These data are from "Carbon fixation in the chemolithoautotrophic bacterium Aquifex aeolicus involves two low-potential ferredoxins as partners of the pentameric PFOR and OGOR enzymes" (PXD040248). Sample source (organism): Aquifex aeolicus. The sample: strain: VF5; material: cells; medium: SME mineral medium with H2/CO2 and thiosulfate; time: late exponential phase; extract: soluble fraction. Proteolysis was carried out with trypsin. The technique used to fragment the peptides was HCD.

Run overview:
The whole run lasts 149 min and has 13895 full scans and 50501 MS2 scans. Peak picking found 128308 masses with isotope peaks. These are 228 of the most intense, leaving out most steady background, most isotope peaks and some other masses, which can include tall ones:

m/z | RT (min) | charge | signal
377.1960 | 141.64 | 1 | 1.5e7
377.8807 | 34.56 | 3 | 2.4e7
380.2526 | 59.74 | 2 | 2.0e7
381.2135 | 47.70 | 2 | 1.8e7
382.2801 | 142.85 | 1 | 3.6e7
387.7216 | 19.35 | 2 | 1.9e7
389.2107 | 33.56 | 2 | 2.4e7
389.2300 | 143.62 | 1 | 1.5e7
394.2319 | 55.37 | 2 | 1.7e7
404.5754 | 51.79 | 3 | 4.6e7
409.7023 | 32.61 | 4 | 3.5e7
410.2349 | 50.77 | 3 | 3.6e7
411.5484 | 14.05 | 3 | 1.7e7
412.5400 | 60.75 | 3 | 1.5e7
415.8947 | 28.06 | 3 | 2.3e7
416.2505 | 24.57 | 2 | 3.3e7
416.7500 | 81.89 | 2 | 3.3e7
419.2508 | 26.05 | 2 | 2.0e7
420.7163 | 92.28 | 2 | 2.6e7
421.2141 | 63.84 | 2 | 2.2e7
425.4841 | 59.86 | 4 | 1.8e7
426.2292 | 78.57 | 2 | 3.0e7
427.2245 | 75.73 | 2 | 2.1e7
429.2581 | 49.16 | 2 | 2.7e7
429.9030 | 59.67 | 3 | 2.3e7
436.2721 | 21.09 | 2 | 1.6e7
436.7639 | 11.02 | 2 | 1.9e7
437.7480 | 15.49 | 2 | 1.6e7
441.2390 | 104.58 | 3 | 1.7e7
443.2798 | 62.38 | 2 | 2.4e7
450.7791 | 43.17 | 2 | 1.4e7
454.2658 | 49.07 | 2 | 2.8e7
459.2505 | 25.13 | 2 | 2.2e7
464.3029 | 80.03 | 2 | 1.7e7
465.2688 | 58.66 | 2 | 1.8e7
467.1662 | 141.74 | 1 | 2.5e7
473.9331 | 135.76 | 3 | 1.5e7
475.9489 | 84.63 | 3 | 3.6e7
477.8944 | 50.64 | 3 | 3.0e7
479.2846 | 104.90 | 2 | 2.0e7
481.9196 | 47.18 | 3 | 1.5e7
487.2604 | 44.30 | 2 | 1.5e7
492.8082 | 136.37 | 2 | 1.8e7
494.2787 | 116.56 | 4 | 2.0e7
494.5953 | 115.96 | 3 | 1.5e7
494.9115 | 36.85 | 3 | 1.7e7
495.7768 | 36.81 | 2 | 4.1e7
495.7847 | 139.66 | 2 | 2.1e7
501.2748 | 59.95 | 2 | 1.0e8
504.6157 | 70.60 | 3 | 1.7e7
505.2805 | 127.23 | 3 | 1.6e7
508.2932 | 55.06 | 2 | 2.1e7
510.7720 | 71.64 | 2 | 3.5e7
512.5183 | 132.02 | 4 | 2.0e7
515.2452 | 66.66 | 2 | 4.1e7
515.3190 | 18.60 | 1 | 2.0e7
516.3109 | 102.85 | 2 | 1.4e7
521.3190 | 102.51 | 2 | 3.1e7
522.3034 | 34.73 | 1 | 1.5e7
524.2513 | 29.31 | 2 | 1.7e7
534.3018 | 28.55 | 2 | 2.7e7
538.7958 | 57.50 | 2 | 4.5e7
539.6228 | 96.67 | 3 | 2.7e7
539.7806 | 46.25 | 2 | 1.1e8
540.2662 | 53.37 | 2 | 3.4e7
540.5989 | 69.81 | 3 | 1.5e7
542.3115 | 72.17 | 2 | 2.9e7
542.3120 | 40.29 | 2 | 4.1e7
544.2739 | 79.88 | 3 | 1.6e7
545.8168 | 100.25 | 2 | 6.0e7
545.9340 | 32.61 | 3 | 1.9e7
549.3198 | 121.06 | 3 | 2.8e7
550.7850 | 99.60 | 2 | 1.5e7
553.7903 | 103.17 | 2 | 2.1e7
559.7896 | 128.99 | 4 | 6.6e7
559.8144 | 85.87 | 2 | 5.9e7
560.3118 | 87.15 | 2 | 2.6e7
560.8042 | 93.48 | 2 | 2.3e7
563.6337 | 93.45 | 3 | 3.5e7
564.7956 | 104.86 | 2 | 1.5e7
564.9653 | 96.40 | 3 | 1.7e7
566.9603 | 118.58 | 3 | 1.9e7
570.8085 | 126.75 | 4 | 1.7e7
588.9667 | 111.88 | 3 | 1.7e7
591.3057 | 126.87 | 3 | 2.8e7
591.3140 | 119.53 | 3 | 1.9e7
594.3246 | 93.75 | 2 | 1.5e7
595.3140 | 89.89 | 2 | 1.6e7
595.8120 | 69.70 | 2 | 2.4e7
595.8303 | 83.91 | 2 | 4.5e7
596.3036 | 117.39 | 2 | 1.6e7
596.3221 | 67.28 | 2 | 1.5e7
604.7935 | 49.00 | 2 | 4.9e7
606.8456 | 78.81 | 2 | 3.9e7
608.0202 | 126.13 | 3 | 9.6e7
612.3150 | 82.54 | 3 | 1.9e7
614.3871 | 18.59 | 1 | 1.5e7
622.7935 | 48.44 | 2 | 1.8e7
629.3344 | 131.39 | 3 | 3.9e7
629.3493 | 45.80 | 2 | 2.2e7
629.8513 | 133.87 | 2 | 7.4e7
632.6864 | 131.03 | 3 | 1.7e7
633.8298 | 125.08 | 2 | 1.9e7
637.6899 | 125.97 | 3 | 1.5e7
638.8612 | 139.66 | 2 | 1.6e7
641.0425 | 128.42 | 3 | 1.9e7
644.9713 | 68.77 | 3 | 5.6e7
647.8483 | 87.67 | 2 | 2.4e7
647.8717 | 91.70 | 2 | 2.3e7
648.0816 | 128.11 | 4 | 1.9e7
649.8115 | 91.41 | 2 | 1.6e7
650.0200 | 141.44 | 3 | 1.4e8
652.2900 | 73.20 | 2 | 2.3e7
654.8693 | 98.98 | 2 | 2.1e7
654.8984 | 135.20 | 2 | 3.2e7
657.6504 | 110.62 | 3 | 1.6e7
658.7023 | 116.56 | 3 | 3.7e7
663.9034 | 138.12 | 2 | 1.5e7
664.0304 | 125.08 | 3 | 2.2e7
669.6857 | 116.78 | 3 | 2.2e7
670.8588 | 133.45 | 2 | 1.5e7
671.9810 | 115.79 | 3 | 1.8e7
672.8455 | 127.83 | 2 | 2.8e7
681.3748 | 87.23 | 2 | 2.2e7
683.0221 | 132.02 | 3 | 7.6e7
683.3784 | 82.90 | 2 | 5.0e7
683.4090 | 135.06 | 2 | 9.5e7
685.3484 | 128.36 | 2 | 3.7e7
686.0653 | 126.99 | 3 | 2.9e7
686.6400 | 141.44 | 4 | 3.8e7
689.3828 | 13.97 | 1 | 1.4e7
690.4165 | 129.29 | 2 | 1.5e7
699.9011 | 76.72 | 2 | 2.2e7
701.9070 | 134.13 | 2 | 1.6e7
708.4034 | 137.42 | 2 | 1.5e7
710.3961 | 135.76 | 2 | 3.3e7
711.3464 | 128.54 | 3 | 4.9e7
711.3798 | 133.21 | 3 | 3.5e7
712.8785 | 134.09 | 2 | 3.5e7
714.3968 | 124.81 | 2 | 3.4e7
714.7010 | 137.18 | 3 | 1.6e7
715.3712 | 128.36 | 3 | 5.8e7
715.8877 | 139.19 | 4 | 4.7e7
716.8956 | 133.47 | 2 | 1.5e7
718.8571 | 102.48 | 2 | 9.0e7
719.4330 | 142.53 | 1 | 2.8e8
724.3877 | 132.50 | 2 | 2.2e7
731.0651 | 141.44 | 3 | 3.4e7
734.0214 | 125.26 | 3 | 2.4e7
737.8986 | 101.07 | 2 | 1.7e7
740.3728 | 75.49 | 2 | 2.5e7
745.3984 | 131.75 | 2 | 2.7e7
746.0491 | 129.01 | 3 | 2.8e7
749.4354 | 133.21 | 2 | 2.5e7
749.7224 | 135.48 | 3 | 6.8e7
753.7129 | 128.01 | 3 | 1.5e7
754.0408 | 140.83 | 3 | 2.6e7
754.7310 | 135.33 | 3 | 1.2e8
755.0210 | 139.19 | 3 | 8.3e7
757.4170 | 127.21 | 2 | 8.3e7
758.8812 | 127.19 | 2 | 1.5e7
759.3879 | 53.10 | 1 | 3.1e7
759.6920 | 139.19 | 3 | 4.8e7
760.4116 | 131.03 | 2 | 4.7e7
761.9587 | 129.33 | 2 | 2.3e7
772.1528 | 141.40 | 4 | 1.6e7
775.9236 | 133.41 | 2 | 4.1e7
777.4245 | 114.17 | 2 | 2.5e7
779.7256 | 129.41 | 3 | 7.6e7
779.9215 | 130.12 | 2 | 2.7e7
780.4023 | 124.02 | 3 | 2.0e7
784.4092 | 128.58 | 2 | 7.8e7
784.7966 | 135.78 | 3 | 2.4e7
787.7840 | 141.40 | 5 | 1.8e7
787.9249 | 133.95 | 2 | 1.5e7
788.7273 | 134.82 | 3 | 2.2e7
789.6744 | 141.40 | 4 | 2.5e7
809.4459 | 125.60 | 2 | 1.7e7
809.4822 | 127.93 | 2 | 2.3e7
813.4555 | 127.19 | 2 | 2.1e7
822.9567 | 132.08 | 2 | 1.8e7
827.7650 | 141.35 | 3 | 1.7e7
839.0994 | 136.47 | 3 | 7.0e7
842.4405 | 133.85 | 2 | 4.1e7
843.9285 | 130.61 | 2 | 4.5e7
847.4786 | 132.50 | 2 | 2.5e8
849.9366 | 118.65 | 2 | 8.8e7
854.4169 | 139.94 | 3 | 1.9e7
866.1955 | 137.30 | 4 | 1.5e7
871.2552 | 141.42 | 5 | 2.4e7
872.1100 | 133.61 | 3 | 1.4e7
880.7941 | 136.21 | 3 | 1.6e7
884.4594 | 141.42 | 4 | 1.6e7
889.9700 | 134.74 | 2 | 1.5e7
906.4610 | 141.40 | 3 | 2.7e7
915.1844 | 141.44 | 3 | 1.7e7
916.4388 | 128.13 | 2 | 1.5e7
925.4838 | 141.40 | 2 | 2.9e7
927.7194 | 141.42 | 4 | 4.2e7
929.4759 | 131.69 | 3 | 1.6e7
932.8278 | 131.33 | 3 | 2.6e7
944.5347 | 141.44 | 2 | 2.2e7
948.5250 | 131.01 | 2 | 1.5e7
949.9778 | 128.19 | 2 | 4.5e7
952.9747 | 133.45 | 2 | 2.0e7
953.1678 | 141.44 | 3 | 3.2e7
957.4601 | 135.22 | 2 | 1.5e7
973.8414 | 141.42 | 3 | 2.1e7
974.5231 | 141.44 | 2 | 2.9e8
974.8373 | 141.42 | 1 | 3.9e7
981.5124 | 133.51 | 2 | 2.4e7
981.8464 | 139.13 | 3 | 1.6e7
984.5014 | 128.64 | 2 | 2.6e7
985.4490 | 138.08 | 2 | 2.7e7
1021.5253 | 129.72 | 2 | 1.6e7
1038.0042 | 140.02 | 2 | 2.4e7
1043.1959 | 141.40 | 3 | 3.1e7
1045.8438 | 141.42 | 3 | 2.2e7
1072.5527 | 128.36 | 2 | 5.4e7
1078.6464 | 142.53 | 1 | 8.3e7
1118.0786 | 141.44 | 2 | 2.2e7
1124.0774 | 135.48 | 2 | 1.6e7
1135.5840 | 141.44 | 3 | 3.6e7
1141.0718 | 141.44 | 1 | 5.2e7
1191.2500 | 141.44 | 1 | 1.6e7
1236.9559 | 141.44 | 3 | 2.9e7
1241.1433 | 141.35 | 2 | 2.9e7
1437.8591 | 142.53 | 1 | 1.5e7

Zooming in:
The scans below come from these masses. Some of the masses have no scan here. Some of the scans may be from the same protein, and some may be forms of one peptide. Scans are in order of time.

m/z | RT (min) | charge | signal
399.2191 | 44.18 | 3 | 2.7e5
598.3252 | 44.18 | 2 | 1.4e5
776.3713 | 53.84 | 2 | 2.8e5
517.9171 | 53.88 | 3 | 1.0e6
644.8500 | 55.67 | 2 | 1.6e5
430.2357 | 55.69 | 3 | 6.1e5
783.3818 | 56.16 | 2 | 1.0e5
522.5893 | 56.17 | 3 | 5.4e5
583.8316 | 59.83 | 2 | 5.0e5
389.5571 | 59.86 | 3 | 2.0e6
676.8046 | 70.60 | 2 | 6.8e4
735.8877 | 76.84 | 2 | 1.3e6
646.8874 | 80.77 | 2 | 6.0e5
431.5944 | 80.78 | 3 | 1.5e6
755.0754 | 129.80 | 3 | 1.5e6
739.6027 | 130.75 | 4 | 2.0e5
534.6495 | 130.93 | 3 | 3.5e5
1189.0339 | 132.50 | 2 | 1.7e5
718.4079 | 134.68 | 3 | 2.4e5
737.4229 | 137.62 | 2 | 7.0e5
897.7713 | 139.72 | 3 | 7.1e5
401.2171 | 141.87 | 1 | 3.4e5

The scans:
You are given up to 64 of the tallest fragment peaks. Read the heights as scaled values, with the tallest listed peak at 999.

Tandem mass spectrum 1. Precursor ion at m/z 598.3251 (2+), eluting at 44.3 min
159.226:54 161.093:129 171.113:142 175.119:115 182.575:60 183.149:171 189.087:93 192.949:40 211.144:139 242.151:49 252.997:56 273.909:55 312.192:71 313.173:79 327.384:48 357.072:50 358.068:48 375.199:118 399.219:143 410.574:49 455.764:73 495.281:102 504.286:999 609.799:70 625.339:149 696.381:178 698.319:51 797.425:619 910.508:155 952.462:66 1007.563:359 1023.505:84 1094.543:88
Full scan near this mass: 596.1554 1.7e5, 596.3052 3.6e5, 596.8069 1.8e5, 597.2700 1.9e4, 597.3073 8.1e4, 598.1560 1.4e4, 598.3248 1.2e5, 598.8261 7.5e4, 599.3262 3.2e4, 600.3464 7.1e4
Fragment matches: y1 (175.12), y3 (375.20), y5 (625.34), y5++ (313.17), y6 (696.38), y7 (797.43), y8 (910.51), y8++ (455.76), y9 (1007.56), y9++ (504.29), b2 (189.09), b4 (399.22), y9-H2O++ (495.28), a2 (161.09), internal PL-CO (183.15), internal PL (211.14), internal TPL (312.19)
Proposed peptide: STPLTAHIAER
Reliability: confident, 99%
From: Bifunctional phosphoglucose/phosphomannose isomerase (aq_750, O66954)

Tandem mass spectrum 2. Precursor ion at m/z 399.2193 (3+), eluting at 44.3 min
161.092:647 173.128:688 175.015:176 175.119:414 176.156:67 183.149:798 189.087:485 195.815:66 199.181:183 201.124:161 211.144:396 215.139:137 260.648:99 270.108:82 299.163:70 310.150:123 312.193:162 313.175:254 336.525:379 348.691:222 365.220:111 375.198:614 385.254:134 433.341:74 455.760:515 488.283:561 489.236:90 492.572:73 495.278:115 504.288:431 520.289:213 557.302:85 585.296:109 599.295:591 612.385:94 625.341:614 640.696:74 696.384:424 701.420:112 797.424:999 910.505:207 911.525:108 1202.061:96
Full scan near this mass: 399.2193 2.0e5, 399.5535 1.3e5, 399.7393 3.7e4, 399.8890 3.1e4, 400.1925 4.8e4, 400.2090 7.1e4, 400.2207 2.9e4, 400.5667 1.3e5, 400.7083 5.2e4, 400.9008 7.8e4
Same neutral mass as scan 1, in a different charge state and at about the same time. The peaks in common include scan 1's y3, y5, y5++, y6, y7, y8, y8++ and y9++.
Fragment matches: y1 (175.12), y3 (375.20), y4 (488.28), y5 (625.34), y5++ (313.18), y6 (696.38), y6++ (348.69), y7 (797.42), y8 (910.51), y8++ (455.76), y9++ (504.29), y9+++ (336.53), b2 (189.09), y9-H2O++ (495.28), a2 (161.09), internal PL-CO (183.15), internal PL (211.14), internal LT (215.14), internal TAH (310.15), internal TPL (312.19), internal PLTAH (520.29)
Proposed peptide: STPLTAHIAER
Reliability: confident, 99%
From: Bifunctional phosphoglucose/phosphomannose isomerase (aq_750, O66954)

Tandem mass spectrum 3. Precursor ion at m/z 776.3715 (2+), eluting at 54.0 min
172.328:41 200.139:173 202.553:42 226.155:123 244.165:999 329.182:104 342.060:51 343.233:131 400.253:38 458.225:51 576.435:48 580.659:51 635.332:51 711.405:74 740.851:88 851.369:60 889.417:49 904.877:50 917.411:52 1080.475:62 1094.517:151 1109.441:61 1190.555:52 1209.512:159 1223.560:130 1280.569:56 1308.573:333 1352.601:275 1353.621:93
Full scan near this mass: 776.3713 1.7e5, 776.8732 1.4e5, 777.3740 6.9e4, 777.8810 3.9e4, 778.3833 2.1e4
Fragment matches: y2 (244.17), y3 (343.23), y5 (635.33), y9 (1094.52), y10 (1223.56), y11 (1352.60), y12++ (740.85), b2 (200.14), b3 (329.18), b4 (458.23), b8 (917.41), b9 (1080.48), b10 (1209.51), b11 (1308.57), y2-H2O (226.16)
Proposed peptide: AKEEGC(cam)EIYEVPK
Reliability: confident, 99%
From: Bifunctional phosphoglucose/phosphomannose isomerase (aq_750, O66954)

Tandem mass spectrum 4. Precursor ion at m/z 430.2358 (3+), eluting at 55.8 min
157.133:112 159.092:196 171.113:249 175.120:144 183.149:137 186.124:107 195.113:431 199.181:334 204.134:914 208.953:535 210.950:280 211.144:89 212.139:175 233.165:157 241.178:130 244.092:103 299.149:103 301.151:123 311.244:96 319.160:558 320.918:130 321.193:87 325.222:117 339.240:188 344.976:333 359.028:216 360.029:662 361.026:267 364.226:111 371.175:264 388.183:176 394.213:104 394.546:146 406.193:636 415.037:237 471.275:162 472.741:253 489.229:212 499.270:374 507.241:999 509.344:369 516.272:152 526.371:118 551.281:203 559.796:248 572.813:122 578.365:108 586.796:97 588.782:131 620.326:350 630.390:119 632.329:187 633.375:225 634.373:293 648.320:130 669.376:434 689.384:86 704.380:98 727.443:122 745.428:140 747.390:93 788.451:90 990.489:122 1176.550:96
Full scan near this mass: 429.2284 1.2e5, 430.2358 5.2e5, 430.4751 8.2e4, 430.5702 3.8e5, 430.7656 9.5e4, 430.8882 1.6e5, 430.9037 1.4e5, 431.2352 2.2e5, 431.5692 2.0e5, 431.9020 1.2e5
Fragment matches: y2 (204.13), y3 (319.16), y4 (406.19), y5 (507.24), y6 (620.33), y9 (990.49), y10++ (559.80), b2 (171.11), b5 (509.34), b6 (669.38), y2-H2O (186.12), y3-H2O (301.15), y4-H2O (388.18), y5-H2O (489.23), y10-NH3++ (551.28), internal IKP (339.24), internal PLC(cam) (371.18), internal KPLC(cam) (499.27)
Proposed peptide: GIKPLC(cam)ITSN(deam)GK
Reliability: confident, 99%
From: Bifunctional phosphoglucose/phosphomannose isomerase (aq_750, O66954)

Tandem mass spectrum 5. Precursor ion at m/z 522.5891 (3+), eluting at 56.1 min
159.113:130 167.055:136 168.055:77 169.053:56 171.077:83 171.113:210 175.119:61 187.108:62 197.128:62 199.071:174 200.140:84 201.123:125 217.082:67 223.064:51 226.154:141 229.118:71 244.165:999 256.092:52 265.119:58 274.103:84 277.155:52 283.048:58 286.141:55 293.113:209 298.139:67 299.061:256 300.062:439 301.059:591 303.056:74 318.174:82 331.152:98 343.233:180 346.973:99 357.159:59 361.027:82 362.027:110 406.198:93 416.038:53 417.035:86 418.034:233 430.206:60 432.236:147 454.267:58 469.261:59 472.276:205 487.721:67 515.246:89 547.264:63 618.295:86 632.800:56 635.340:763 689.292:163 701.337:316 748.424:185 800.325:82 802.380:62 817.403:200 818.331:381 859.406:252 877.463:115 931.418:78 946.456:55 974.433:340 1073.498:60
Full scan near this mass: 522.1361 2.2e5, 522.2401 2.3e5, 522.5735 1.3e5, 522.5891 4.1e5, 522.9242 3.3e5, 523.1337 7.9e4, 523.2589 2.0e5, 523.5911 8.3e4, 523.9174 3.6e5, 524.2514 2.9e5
Against scan 3, the neutral mass is about 14.02 Da heavier. The peaks in common include scan 3's b2, y2, y3 and y5. Shifted by that mass: scan 3's b8 to 931.42.
Fragment matches: y2 (244.17), y3 (343.23), y4 (472.28), y5 (635.34), y5++ (318.17), y6 (748.42), y7 (877.46), b2 (200.14), b5 (515.25), b6 (689.29), b7 (818.33), b8 (931.42), y2-H2O (226.15), y4-H2O (454.27), b7-H2O (800.33), internal EIY (406.20)
Proposed peptide: AKEEGC(pam)EIYEVPK
Reliability: fairly confident, 90%
From: Bifunctional phosphoglucose/phosphomannose isomerase (aq_750, O66954)

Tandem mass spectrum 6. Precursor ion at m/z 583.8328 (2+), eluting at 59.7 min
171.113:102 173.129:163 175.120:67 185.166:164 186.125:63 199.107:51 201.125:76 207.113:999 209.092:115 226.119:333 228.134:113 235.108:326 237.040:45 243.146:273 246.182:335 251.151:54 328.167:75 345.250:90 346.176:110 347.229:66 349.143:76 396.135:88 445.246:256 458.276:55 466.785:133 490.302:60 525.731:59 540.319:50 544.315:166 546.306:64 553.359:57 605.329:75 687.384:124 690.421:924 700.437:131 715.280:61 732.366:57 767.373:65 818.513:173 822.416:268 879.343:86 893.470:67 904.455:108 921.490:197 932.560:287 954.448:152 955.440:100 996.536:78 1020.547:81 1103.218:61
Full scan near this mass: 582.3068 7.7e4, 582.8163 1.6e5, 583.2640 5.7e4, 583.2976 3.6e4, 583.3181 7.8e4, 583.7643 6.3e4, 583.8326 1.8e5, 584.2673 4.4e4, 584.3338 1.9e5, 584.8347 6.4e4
Fragment matches: y2 (246.18), y3 (345.25), y6 (690.42), y7 (818.51), y8 (932.56), y8++ (466.79), y9++ (540.32), b2 (235.11), b7 (822.42), b8 (921.49), b9 (1020.55), y8-NH3++ (458.28), b8-NH3 (904.46), a2 (207.11), internal PT-CO (171.11), internal PT (199.11), internal NK (243.15), internal PTF-H2O (328.17), internal PTF (346.18), internal PTFV (445.25), internal PTFVV (544.32)
Proposed peptide: SFNKPTFVVK
Reliability: confident, 99%
From: Bifunctional phosphoglucose/phosphomannose isomerase (aq_750, O66954)

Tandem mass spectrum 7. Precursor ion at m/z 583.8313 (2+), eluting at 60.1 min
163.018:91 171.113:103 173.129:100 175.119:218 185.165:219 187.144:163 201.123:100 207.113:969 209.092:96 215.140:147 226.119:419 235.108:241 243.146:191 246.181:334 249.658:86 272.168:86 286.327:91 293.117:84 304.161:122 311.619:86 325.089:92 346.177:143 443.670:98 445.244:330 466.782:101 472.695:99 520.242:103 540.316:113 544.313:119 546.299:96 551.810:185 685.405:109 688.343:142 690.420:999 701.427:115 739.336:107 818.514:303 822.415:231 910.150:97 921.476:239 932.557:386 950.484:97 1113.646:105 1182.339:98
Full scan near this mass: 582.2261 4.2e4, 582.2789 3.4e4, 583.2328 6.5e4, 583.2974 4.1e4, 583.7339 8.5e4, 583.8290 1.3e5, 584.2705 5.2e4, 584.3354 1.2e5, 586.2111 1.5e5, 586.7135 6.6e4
The same precursor as scan 6 and at about the same time. Shared peaks include scan 6's b7, b8, y2, y6, y7, y8, y8++ and y9++.
Fragment matches: y2 (246.18), y6 (690.42), y7 (818.51), y8 (932.56), y8++ (466.78), y9++ (540.32), b2 (235.11), b7 (822.42), b8 (921.48), a2 (207.11), internal NK (243.15), internal PTF (346.18), internal PTFV (445.24), internal PTFVV (544.31)
Proposed peptide: SFNKPTFVVK
Reliability: confident, 99%
From: Bifunctional phosphoglucose/phosphomannose isomerase (aq_750, O66954)

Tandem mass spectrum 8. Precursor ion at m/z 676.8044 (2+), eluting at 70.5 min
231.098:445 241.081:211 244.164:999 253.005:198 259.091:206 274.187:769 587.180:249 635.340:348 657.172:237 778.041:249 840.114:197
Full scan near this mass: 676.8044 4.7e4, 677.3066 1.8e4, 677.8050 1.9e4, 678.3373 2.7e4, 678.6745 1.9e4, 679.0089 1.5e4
Relative to scan 3, the neutral mass is about 199.13 Da lighter. Recurring here: that scan's y2 and y5. Moved by the same mass: that scan's b4 to 259.09 (b2 here).
Fragment matches: y2 (244.16), y5 (635.34), b2 (259.09), b2-H2O (241.08), b5-H2O (587.18), a2 (231.10)
Proposed peptide: EEGC(cam)EIYEVPK
Reliability: fairly confident, 90%
From: Bifunctional phosphoglucose/phosphomannose isomerase (aq_750, O66954)

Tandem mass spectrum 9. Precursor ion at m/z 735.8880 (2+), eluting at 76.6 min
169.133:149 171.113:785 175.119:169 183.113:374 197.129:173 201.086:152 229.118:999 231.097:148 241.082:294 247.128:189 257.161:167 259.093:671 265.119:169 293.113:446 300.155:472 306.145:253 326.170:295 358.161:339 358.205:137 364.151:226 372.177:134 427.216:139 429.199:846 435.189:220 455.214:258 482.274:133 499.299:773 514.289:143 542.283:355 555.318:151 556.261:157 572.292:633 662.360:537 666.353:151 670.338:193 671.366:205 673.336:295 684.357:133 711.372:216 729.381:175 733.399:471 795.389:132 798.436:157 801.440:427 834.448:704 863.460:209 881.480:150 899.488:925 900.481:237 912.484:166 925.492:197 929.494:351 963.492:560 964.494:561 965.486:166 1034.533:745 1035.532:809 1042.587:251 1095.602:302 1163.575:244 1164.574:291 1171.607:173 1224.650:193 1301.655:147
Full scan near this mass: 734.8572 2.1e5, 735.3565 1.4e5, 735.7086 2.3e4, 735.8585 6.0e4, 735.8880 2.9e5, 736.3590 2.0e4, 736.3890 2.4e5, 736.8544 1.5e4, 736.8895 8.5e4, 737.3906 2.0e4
Fragment matches: y2 (247.13), y5 (572.29), y6 (673.34), y7 (801.44), y8 (929.49), y9 (1042.59), y10 (1171.61), b2 (171.11), b3 (300.16), b4 (429.20), b5 (542.28), b6 (670.34), b7 (798.44), b8 (899.49), b10 (1095.60), b11 (1224.65), y2-H2O (229.12), y3-H2O (358.16), b8-H2O (881.48), a5 (514.29), internal PVE (326.17), internal EEI (372.18), internal TPVE (427.22), internal PVEE (455.21)
Proposed peptide: AVEEIQKTPVEEV
Reliability: confident, 99%
From: DUF505 domain-containing protein (aq_752, O66955)
Further peaks fit a co-eluting peptide: AAYEAETAYPNIR (2+), giving y1 (175.12), b3 (306.15), b4 (435.19), y4 (499.30), y5 (662.36), y6 (733.40), y7 (834.45), y8 (963.49), y9 (1034.53), y10 (1163.58)

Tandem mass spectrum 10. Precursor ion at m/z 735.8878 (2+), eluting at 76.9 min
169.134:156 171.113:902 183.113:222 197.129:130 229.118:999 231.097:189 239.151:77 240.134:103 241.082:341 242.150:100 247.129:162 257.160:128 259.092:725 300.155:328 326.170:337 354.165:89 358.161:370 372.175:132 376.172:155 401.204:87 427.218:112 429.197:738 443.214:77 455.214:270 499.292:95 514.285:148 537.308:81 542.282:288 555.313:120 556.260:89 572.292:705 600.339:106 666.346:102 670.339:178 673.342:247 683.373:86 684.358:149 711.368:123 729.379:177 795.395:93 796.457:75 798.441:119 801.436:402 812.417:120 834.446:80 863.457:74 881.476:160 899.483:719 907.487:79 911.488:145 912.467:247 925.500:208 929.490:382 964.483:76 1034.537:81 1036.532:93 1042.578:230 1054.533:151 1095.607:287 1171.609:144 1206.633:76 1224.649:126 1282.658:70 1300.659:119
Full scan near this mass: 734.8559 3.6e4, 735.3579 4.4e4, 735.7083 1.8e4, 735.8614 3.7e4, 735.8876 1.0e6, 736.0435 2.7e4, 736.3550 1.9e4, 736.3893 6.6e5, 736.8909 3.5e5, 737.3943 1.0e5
Same precursor as scan 9 and at about the same time. Recurring here: scan 9's b11, y2, y5, y6, y7, y8, y9 and y10.
Fragment matches: y2 (247.13), y3 (376.17), y5 (572.29), y6 (673.34), y7 (801.44), y8 (929.49), y9 (1042.58), y10 (1171.61), y11 (1300.66), b2 (171.11), b3 (300.16), b4 (429.20), b5 (542.28), b6 (670.34), b7 (798.44), b8 (899.48), b10 (1095.61), b11 (1224.65), y2-H2O (229.12), y3-H2O (358.16), y8-H2O (911.49), y8-NH3 (912.47), y11-H2O (1282.66), b8-H2O (881.48), b11-H2O (1206.63), a4 (401.20), a5 (514.29), internal PV-CO (169.13), internal PV (197.13), internal EE-CO (231.10), internal EE-H2O (241.08), internal IQ (242.15), internal QK (257.16), internal EE (259.09), internal PVE (326.17), internal EEI-H2O (354.17), internal EEI (372.18), internal TPVE (427.22), internal PVEE (455.21)
Proposed peptide: AVEEIQKTPVEEV
Reliability: confident, 99%
From: DUF505 domain-containing protein (aq_752, O66955)

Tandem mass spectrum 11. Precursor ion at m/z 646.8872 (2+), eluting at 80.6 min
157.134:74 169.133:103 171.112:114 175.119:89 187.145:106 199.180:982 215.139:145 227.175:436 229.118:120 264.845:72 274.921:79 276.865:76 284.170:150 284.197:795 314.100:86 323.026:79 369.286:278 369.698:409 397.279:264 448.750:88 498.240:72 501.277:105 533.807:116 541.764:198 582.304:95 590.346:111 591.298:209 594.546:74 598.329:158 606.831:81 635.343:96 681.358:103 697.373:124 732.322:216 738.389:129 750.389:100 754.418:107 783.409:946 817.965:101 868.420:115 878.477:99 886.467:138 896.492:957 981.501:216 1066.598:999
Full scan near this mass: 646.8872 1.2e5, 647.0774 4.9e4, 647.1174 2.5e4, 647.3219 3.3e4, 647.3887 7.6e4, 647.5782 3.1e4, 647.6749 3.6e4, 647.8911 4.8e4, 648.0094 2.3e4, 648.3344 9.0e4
Fragment matches: y2 (284.17), y5 (598.33), y7 (783.41), y8 (896.49), y8++ (448.75), y10 (1066.60), y10++ (533.81), y11++ (590.35), b2 (227.18), b3 (284.20), b4 (397.28), y8-H2O (878.48), a2 (199.18), a4 (369.29), internal IG (171.11)
Proposed peptide: LIGILGQNSLHK
Reliability: confident, 99%
From: DUF505 domain-containing protein (aq_752, O66955)

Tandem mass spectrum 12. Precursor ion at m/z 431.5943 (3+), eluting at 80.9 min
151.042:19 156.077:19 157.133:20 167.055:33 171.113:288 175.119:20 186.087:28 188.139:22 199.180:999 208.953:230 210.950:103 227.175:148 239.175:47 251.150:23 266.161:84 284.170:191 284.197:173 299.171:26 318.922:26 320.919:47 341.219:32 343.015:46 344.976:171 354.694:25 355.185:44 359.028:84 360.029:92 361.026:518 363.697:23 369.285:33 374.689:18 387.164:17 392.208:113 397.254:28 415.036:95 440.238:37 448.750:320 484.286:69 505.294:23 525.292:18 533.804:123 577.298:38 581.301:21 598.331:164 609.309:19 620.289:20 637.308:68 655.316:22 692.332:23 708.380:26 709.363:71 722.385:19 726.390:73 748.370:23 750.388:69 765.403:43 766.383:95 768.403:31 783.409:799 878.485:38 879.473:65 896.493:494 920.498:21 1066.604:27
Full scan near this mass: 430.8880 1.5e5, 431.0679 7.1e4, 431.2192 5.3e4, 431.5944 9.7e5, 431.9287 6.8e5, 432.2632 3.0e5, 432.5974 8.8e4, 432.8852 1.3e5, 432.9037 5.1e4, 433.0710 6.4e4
Same neutral mass as scan 11, at another charge and at about the same time. Shared peaks include that scan's b3, y2, y5, y7, y8, y8++, y10 and y10++.
Fragment matches: y2 (284.17), y3 (397.25), y4 (484.29), y5 (598.33), y6 (726.39), y6++ (363.70), y7 (783.41), y7++ (392.21), y8 (896.49), y8++ (448.75), y9++ (505.29), y10 (1066.60), y10++ (533.80), b2 (227.18), b3 (284.20), y2-H2O (266.16), y5-NH3 (581.30), y6-H2O (708.38), y6-NH3 (709.36), y6-H2O++ (354.69), y6-NH3++ (355.19), y7-H2O (765.40), y7-NH3 (766.38), y8-H2O (878.49), y8-NH3 (879.47), y8-NH3++ (440.24), y10-NH3++ (525.29), a2 (199.18), internal IG (171.11), internal GQ (186.09), internal LH (251.15), internal LGQ (299.17), internal GILG (341.22), internal GQNS (387.16)
Proposed peptide: LIGILGQNSLHK
Reliability: confident, 99%
From: DUF505 domain-containing protein (aq_752, O66955)

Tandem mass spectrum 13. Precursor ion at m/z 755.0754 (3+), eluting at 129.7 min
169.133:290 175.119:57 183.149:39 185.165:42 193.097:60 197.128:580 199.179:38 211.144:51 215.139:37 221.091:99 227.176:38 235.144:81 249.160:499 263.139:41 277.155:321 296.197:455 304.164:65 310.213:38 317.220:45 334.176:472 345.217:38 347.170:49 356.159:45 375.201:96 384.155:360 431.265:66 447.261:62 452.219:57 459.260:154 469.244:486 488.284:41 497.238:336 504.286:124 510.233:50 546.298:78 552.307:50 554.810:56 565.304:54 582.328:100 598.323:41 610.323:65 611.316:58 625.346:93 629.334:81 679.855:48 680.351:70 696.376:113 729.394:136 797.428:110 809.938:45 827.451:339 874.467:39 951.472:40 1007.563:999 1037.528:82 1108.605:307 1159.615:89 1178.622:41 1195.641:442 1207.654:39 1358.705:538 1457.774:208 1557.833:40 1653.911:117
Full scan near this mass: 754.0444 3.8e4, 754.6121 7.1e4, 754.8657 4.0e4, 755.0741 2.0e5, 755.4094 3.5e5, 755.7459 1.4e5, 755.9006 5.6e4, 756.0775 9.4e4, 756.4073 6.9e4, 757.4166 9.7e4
Against scan 2, this peptide measures about 1067.57 Da heavier. The peaks in common include scan 2's y1, y3, y4, y5, y6, y7 and y9++.
Fragment matches: y1 (175.12), y2 (304.16), y3 (375.20), y4 (488.28), y5 (625.35), y6 (696.38), y7 (797.43), y9 (1007.56), y9++ (504.29), y10 (1108.61), y10++ (554.81), y11 (1195.64), y11++ (598.32), y12 (1358.71), y12++ (679.86), y13 (1457.77), y13++ (729.39), y15 (1653.91), y15++ (827.45), b2 (277.16), b3 (334.18), b4 (497.24), b5 (610.32), y10-NH3++ (546.30), y11-NH3 (1178.62), a2 (249.16), a4 (469.24), a5 (582.33), internal PV-CO (169.13), internal IP-CO (183.15), internal YG-CO (193.10), internal PV (197.13), internal IP (211.14), internal LT (215.14), internal YG (221.09), internal VY-CO (235.14), internal VY (263.14), internal PVV (296.20), internal IPV (310.21), internal YGY (384.16), internal PVVY (459.26), y12++ iso1 (680.35)
Proposed peptide: IYGYIPVVYSTPLTAHIAER
Reliability: confident, 99%
From: Bifunctional phosphoglucose/phosphomannose isomerase (aq_750, O66954)

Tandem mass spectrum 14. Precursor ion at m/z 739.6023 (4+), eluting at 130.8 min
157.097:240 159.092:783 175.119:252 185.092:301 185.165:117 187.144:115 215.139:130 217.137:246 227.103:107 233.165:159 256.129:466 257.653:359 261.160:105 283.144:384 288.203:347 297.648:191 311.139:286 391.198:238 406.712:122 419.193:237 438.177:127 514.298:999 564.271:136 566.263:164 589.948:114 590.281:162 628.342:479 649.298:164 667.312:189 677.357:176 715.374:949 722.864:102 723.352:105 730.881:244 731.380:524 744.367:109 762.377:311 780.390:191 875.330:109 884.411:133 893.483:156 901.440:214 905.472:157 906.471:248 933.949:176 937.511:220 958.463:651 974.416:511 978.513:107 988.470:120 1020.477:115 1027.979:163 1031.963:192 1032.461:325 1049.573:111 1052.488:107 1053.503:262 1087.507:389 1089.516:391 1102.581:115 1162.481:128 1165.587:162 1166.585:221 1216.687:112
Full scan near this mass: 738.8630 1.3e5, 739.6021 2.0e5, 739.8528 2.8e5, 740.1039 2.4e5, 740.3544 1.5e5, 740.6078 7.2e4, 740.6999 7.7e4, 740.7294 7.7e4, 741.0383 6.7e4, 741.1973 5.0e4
Fragment matches: y1 (175.12), y2 (288.20), y4 (514.30), y4++ (257.65), y5 (628.34), y6 (715.37), y9 (1089.52), y17++ (1031.96), b2 (185.09), b3 (256.13), b4 (419.19), b5 (566.26), b6 (667.31), b7 (780.39), b8 (893.48), b15++ (884.41), b15+++ (589.95), b16++ (933.95), b18++ (1027.98), b6-H2O (649.30), b7-H2O (762.38), a2 (157.10), a4 (391.20), internal TI-CO (187.14), internal TI (215.14), internal PE (227.10), internal YF-CO (283.14), internal YF (311.14), imm W (159.09), b15+++ iso1 (590.28), y17++ iso1 (1032.46)
Proposed peptide: SPAYFTILPEMHHNEVMGWSNPELR
Reliability: confident, 99%
From: Bifunctional phosphoglucose/phosphomannose isomerase (aq_750, O66954)

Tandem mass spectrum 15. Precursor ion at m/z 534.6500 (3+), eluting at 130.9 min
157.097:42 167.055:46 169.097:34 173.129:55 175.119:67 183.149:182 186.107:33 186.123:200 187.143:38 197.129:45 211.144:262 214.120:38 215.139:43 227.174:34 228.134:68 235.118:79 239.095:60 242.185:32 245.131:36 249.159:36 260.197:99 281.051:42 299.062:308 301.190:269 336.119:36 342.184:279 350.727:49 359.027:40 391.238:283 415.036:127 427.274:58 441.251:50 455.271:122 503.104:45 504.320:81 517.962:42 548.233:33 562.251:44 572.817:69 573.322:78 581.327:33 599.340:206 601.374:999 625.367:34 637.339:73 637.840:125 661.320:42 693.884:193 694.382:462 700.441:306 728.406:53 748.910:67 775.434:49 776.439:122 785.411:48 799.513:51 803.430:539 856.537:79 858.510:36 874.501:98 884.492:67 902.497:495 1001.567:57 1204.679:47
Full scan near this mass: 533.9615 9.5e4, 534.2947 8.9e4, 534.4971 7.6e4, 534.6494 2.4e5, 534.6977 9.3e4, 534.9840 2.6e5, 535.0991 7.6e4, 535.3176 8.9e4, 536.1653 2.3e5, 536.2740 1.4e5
Fragment matches: y2 (260.20), y3 (391.24), y4 (504.32), y5 (601.37), y5++ (301.19), y6 (700.44), y6++ (350.73), y7 (799.51), y8 (856.54), b2 (242.19), b5 (599.34), b7 (803.43), b8 (902.50), b9 (1001.57), b5-H2O (581.33), b7-H2O (785.41), b8-H2O (884.49), a7 (775.43), a8 (874.50), internal GV (157.10), internal PI-CO (183.15), internal VP (197.13), internal PI (211.14), internal IL (227.17), internal IM (245.13), internal PIM (342.18), internal VPIM (441.25), internal PIML (455.27)
Proposed peptide: KILEDFGVVPIMLK
Reliability: confident, 99%
From: Bifunctional phosphoglucose/phosphomannose isomerase (aq_750, O66954)

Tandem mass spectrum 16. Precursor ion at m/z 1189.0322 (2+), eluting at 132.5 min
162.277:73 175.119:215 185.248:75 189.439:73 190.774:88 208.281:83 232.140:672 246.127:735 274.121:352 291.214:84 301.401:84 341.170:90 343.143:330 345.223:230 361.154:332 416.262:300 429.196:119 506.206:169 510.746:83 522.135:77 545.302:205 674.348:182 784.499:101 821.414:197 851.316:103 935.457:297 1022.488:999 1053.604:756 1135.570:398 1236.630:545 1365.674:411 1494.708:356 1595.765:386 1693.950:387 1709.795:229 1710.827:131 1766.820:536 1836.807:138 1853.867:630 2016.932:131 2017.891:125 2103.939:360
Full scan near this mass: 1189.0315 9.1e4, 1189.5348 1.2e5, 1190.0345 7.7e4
Fragment matches: y1 (175.12), y2 (232.14), y3 (345.22), y4 (416.26), y5 (545.30), y6 (674.35), y7 (821.41), y8 (935.46), y9 (1022.49), y10 (1135.57), y11 (1236.63), y12 (1365.67), y13 (1494.71), y14 (1595.77), y15 (1709.80), y16 (1766.82), y17 (1853.87), y18 (2016.93), y19 (2103.94), b2 (274.12), b3 (361.15), y17-NH3 (1836.81), b3-H2O (343.14), b4-H2O (506.21), a2 (246.13)
Proposed peptide: C(cam)ISYSGNTEETLSNFEEAIGR
Reliability: confident, 99%
From: Bifunctional phosphoglucose/phosphomannose isomerase (aq_750, O66954)

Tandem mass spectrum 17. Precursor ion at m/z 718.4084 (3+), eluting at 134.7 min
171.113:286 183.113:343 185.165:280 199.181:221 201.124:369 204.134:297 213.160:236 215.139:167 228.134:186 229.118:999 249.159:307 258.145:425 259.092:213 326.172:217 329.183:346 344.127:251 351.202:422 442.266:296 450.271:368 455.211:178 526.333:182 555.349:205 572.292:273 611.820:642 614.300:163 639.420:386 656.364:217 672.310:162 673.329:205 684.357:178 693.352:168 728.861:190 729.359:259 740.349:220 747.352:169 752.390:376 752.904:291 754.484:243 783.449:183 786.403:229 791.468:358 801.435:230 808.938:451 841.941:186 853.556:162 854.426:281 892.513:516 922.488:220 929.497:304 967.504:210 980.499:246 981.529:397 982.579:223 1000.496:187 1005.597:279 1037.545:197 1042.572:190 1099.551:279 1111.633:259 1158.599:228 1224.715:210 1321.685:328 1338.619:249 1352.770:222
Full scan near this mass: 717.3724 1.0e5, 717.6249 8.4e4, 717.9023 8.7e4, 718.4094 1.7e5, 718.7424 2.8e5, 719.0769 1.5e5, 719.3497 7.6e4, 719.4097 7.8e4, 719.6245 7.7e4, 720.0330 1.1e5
Against scan 9, the neutral mass is about 682.44 Da heavier. Recurring here: that scan's y5, y6, y7, y8 and y9. Moved by the same mass: scan 9's b2 to 853.56 (b9 here), b3 to 982.58 (b10 here), b4 to 1111.63 (b11 here), b5 to 1224.72 (b12 here), b6 to 1352.77 (b13 here).
Fragment matches: y5 (572.29), y6 (673.33), y7 (801.44), y8 (929.50), y9 (1042.57), b3 (258.15), b4 (329.18), b5 (442.27), b6 (555.35), b8 (754.48), b9 (853.56), b10 (982.58), b11 (1111.63), b12 (1224.72), b13 (1352.77), b15++ (791.47), y2-H2O (229.12), internal PVE (326.17), internal PVEE (455.21)
Proposed peptide: SGLALLKAVEEIQKTPVEEV
Reliability: confident, 99%
From: DUF505 domain-containing protein (aq_752, O66955)
Further peaks fit a co-eluting peptide: KNGLIIINAEEDLLSDEDKAFLEER (4+), giving b5 (526.33), b6 (639.42), y5 (693.35), y11 (1338.62)

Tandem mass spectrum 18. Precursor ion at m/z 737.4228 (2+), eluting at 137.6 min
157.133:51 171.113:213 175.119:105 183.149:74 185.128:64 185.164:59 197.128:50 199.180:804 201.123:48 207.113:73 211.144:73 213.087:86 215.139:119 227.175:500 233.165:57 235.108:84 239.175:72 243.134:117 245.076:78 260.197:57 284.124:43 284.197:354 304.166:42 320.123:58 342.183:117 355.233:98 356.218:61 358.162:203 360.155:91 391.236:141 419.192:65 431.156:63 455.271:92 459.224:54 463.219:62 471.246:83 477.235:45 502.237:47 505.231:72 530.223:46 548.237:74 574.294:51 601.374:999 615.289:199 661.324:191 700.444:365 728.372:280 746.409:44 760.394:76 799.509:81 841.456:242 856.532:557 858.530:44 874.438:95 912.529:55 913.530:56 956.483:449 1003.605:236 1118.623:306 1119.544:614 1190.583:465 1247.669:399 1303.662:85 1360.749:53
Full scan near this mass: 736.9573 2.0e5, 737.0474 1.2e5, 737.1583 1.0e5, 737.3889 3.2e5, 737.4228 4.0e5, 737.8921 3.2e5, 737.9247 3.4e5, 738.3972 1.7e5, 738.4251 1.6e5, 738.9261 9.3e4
Against scan 15, this peptide measures about 128.10 Da lighter. Recurring here: scan 15's y2, y3, y5, y6, y7 and y8. Shifted by that mass: scan 15's b5 to 471.25 (b4 here).
Fragment matches: y2 (260.20), y3 (391.24), y5 (601.37), y6 (700.44), y7 (799.51), y8 (856.53), y9 (1003.61), y10 (1118.62), y11 (1247.67), y12 (1360.75), b2 (227.18), b3 (356.22), b4 (471.25), a2 (199.18), internal PI-CO (183.15), internal VP (197.13), internal PI (211.14), internal LE-CO (215.14), internal LE (243.13), internal ED (245.08), internal FGV (304.17), internal DFG (320.12), internal PIM (342.18), internal LED (358.16), internal DFGV (419.19), internal PIML (455.27), internal LEDF (505.23)
Proposed peptide: ILEDFGVVPIMLK
Reliability: confident, 99%
From: Bifunctional phosphoglucose/phosphomannose isomerase (aq_750, O66954)
Further peaks fit a co-eluting peptide: GLLAYDILNYYR (2+), giving b2 (171.11), y1 (175.12), b3 (284.20), b4 (355.23), y4 (615.29), y5 (728.37), b7 (746.41), y6 (841.46), y7 (956.48), y8 (1119.54), y9 (1190.58), y10 (1303.66)

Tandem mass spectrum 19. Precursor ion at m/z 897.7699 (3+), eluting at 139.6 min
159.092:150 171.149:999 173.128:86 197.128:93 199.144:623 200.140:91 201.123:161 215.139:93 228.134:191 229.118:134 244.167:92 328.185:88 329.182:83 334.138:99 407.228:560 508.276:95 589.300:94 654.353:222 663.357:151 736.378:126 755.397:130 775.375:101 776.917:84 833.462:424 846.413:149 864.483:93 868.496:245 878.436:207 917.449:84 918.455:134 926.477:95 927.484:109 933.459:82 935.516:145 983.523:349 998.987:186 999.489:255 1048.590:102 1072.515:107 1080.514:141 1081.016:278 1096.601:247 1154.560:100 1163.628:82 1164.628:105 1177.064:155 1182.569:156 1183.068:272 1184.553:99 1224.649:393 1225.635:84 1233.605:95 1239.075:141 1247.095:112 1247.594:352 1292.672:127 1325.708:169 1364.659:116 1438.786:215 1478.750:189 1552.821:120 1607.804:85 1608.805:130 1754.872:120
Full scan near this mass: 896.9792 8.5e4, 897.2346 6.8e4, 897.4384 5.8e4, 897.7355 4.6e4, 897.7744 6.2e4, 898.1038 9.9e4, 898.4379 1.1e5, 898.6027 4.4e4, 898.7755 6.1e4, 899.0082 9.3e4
Fragment matches: y3 (407.23), y4 (508.28), y6 (736.38), y7 (864.48), y8 (935.52), y9 (1048.59), y10 (1163.63), y11 (1292.67), y12 (1478.75), y13 (1607.80), y14 (1754.87), y16++ (998.99), y17++ (1080.51), y19++ (1182.57), y20++ (1247.10), b2 (199.14), b3 (328.19), y15-NH3++ (933.46), b20-NH3++ (1183.07), a2 (171.15), internal EGF (334.14), imm W (159.09), y16++ iso1 (999.49), y17++ iso1 (1081.02), y10 iso1 (1164.63), y13 iso1 (1608.81)
Proposed peptide: VVEGFYNQFEWEDIAKDLTPYK
Reliability: confident, 99%
From: Bifunctional phosphoglucose/phosphomannose isomerase (aq_750, O66954)

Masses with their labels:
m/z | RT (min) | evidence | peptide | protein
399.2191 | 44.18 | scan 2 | STPLTAHIAER | aq_750
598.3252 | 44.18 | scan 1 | STPLTAHIAER | aq_750
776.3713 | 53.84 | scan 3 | AKEEGC(cam)EIYEVPK | aq_750
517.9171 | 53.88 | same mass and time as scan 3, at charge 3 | AKEEGC(cam)EIYEVPK | aq_750
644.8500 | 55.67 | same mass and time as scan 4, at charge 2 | GIKPLC(cam)ITSN(deam)GK | aq_750
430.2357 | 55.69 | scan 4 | GIKPLC(cam)ITSN(deam)GK | aq_750
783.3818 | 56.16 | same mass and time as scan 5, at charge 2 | AKEEGC(pam)EIYEVPK | aq_750
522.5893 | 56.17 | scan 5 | AKEEGC(pam)EIYEVPK | aq_750
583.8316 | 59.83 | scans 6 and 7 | SFNKPTFVVK | aq_750
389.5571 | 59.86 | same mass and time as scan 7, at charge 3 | SFNKPTFVVK | aq_750
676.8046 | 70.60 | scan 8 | EEGC(cam)EIYEVPK | aq_750
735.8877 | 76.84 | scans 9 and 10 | AVEEIQKTPVEEV | DUF505 domain-containing protein (O66955)
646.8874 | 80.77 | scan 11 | LIGILGQNSLHK | DUF505 domain-containing protein (O66955)
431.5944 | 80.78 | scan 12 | LIGILGQNSLHK | DUF505 domain-containing protein (O66955)
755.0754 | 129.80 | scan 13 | IYGYIPVVYSTPLTAHIAER | aq_750
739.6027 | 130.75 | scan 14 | SPAYFTILPEMHHNEVMGWSNPELR | aq_750
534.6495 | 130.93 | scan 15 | KILEDFGVVPIMLK | aq_750
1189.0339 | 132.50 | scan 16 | C(cam)ISYSGNTEETLSNFEEAIGR | aq_750
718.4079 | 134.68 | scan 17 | SGLALLKAVEEIQKTPVEEV | DUF505 domain-containing protein (O66955)
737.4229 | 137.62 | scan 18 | ILEDFGVVPIMLK | aq_750
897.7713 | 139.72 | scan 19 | VVEGFYNQFEWEDIAKDLTPYK | aq_750
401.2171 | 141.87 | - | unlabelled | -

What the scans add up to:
- Scans 1, 2, 3, 4, 5, 6, 7, 8, 13, 14, 15, 16, 18 and 19: 11 peptides of Bifunctional phosphoglucose/phosphomannose isomerase (aq_750, O66954). These scans cover residues 7-28, 53-62, 78-110, 115-127, 178-197, 208-232 and 258-271 of its 320 residues.
- Scans 9, 10, 11, 12 and 17: 3 peptides of DUF505 domain-containing protein (aq_752, O66955). These scans cover residues 625-656 of its 656 residues.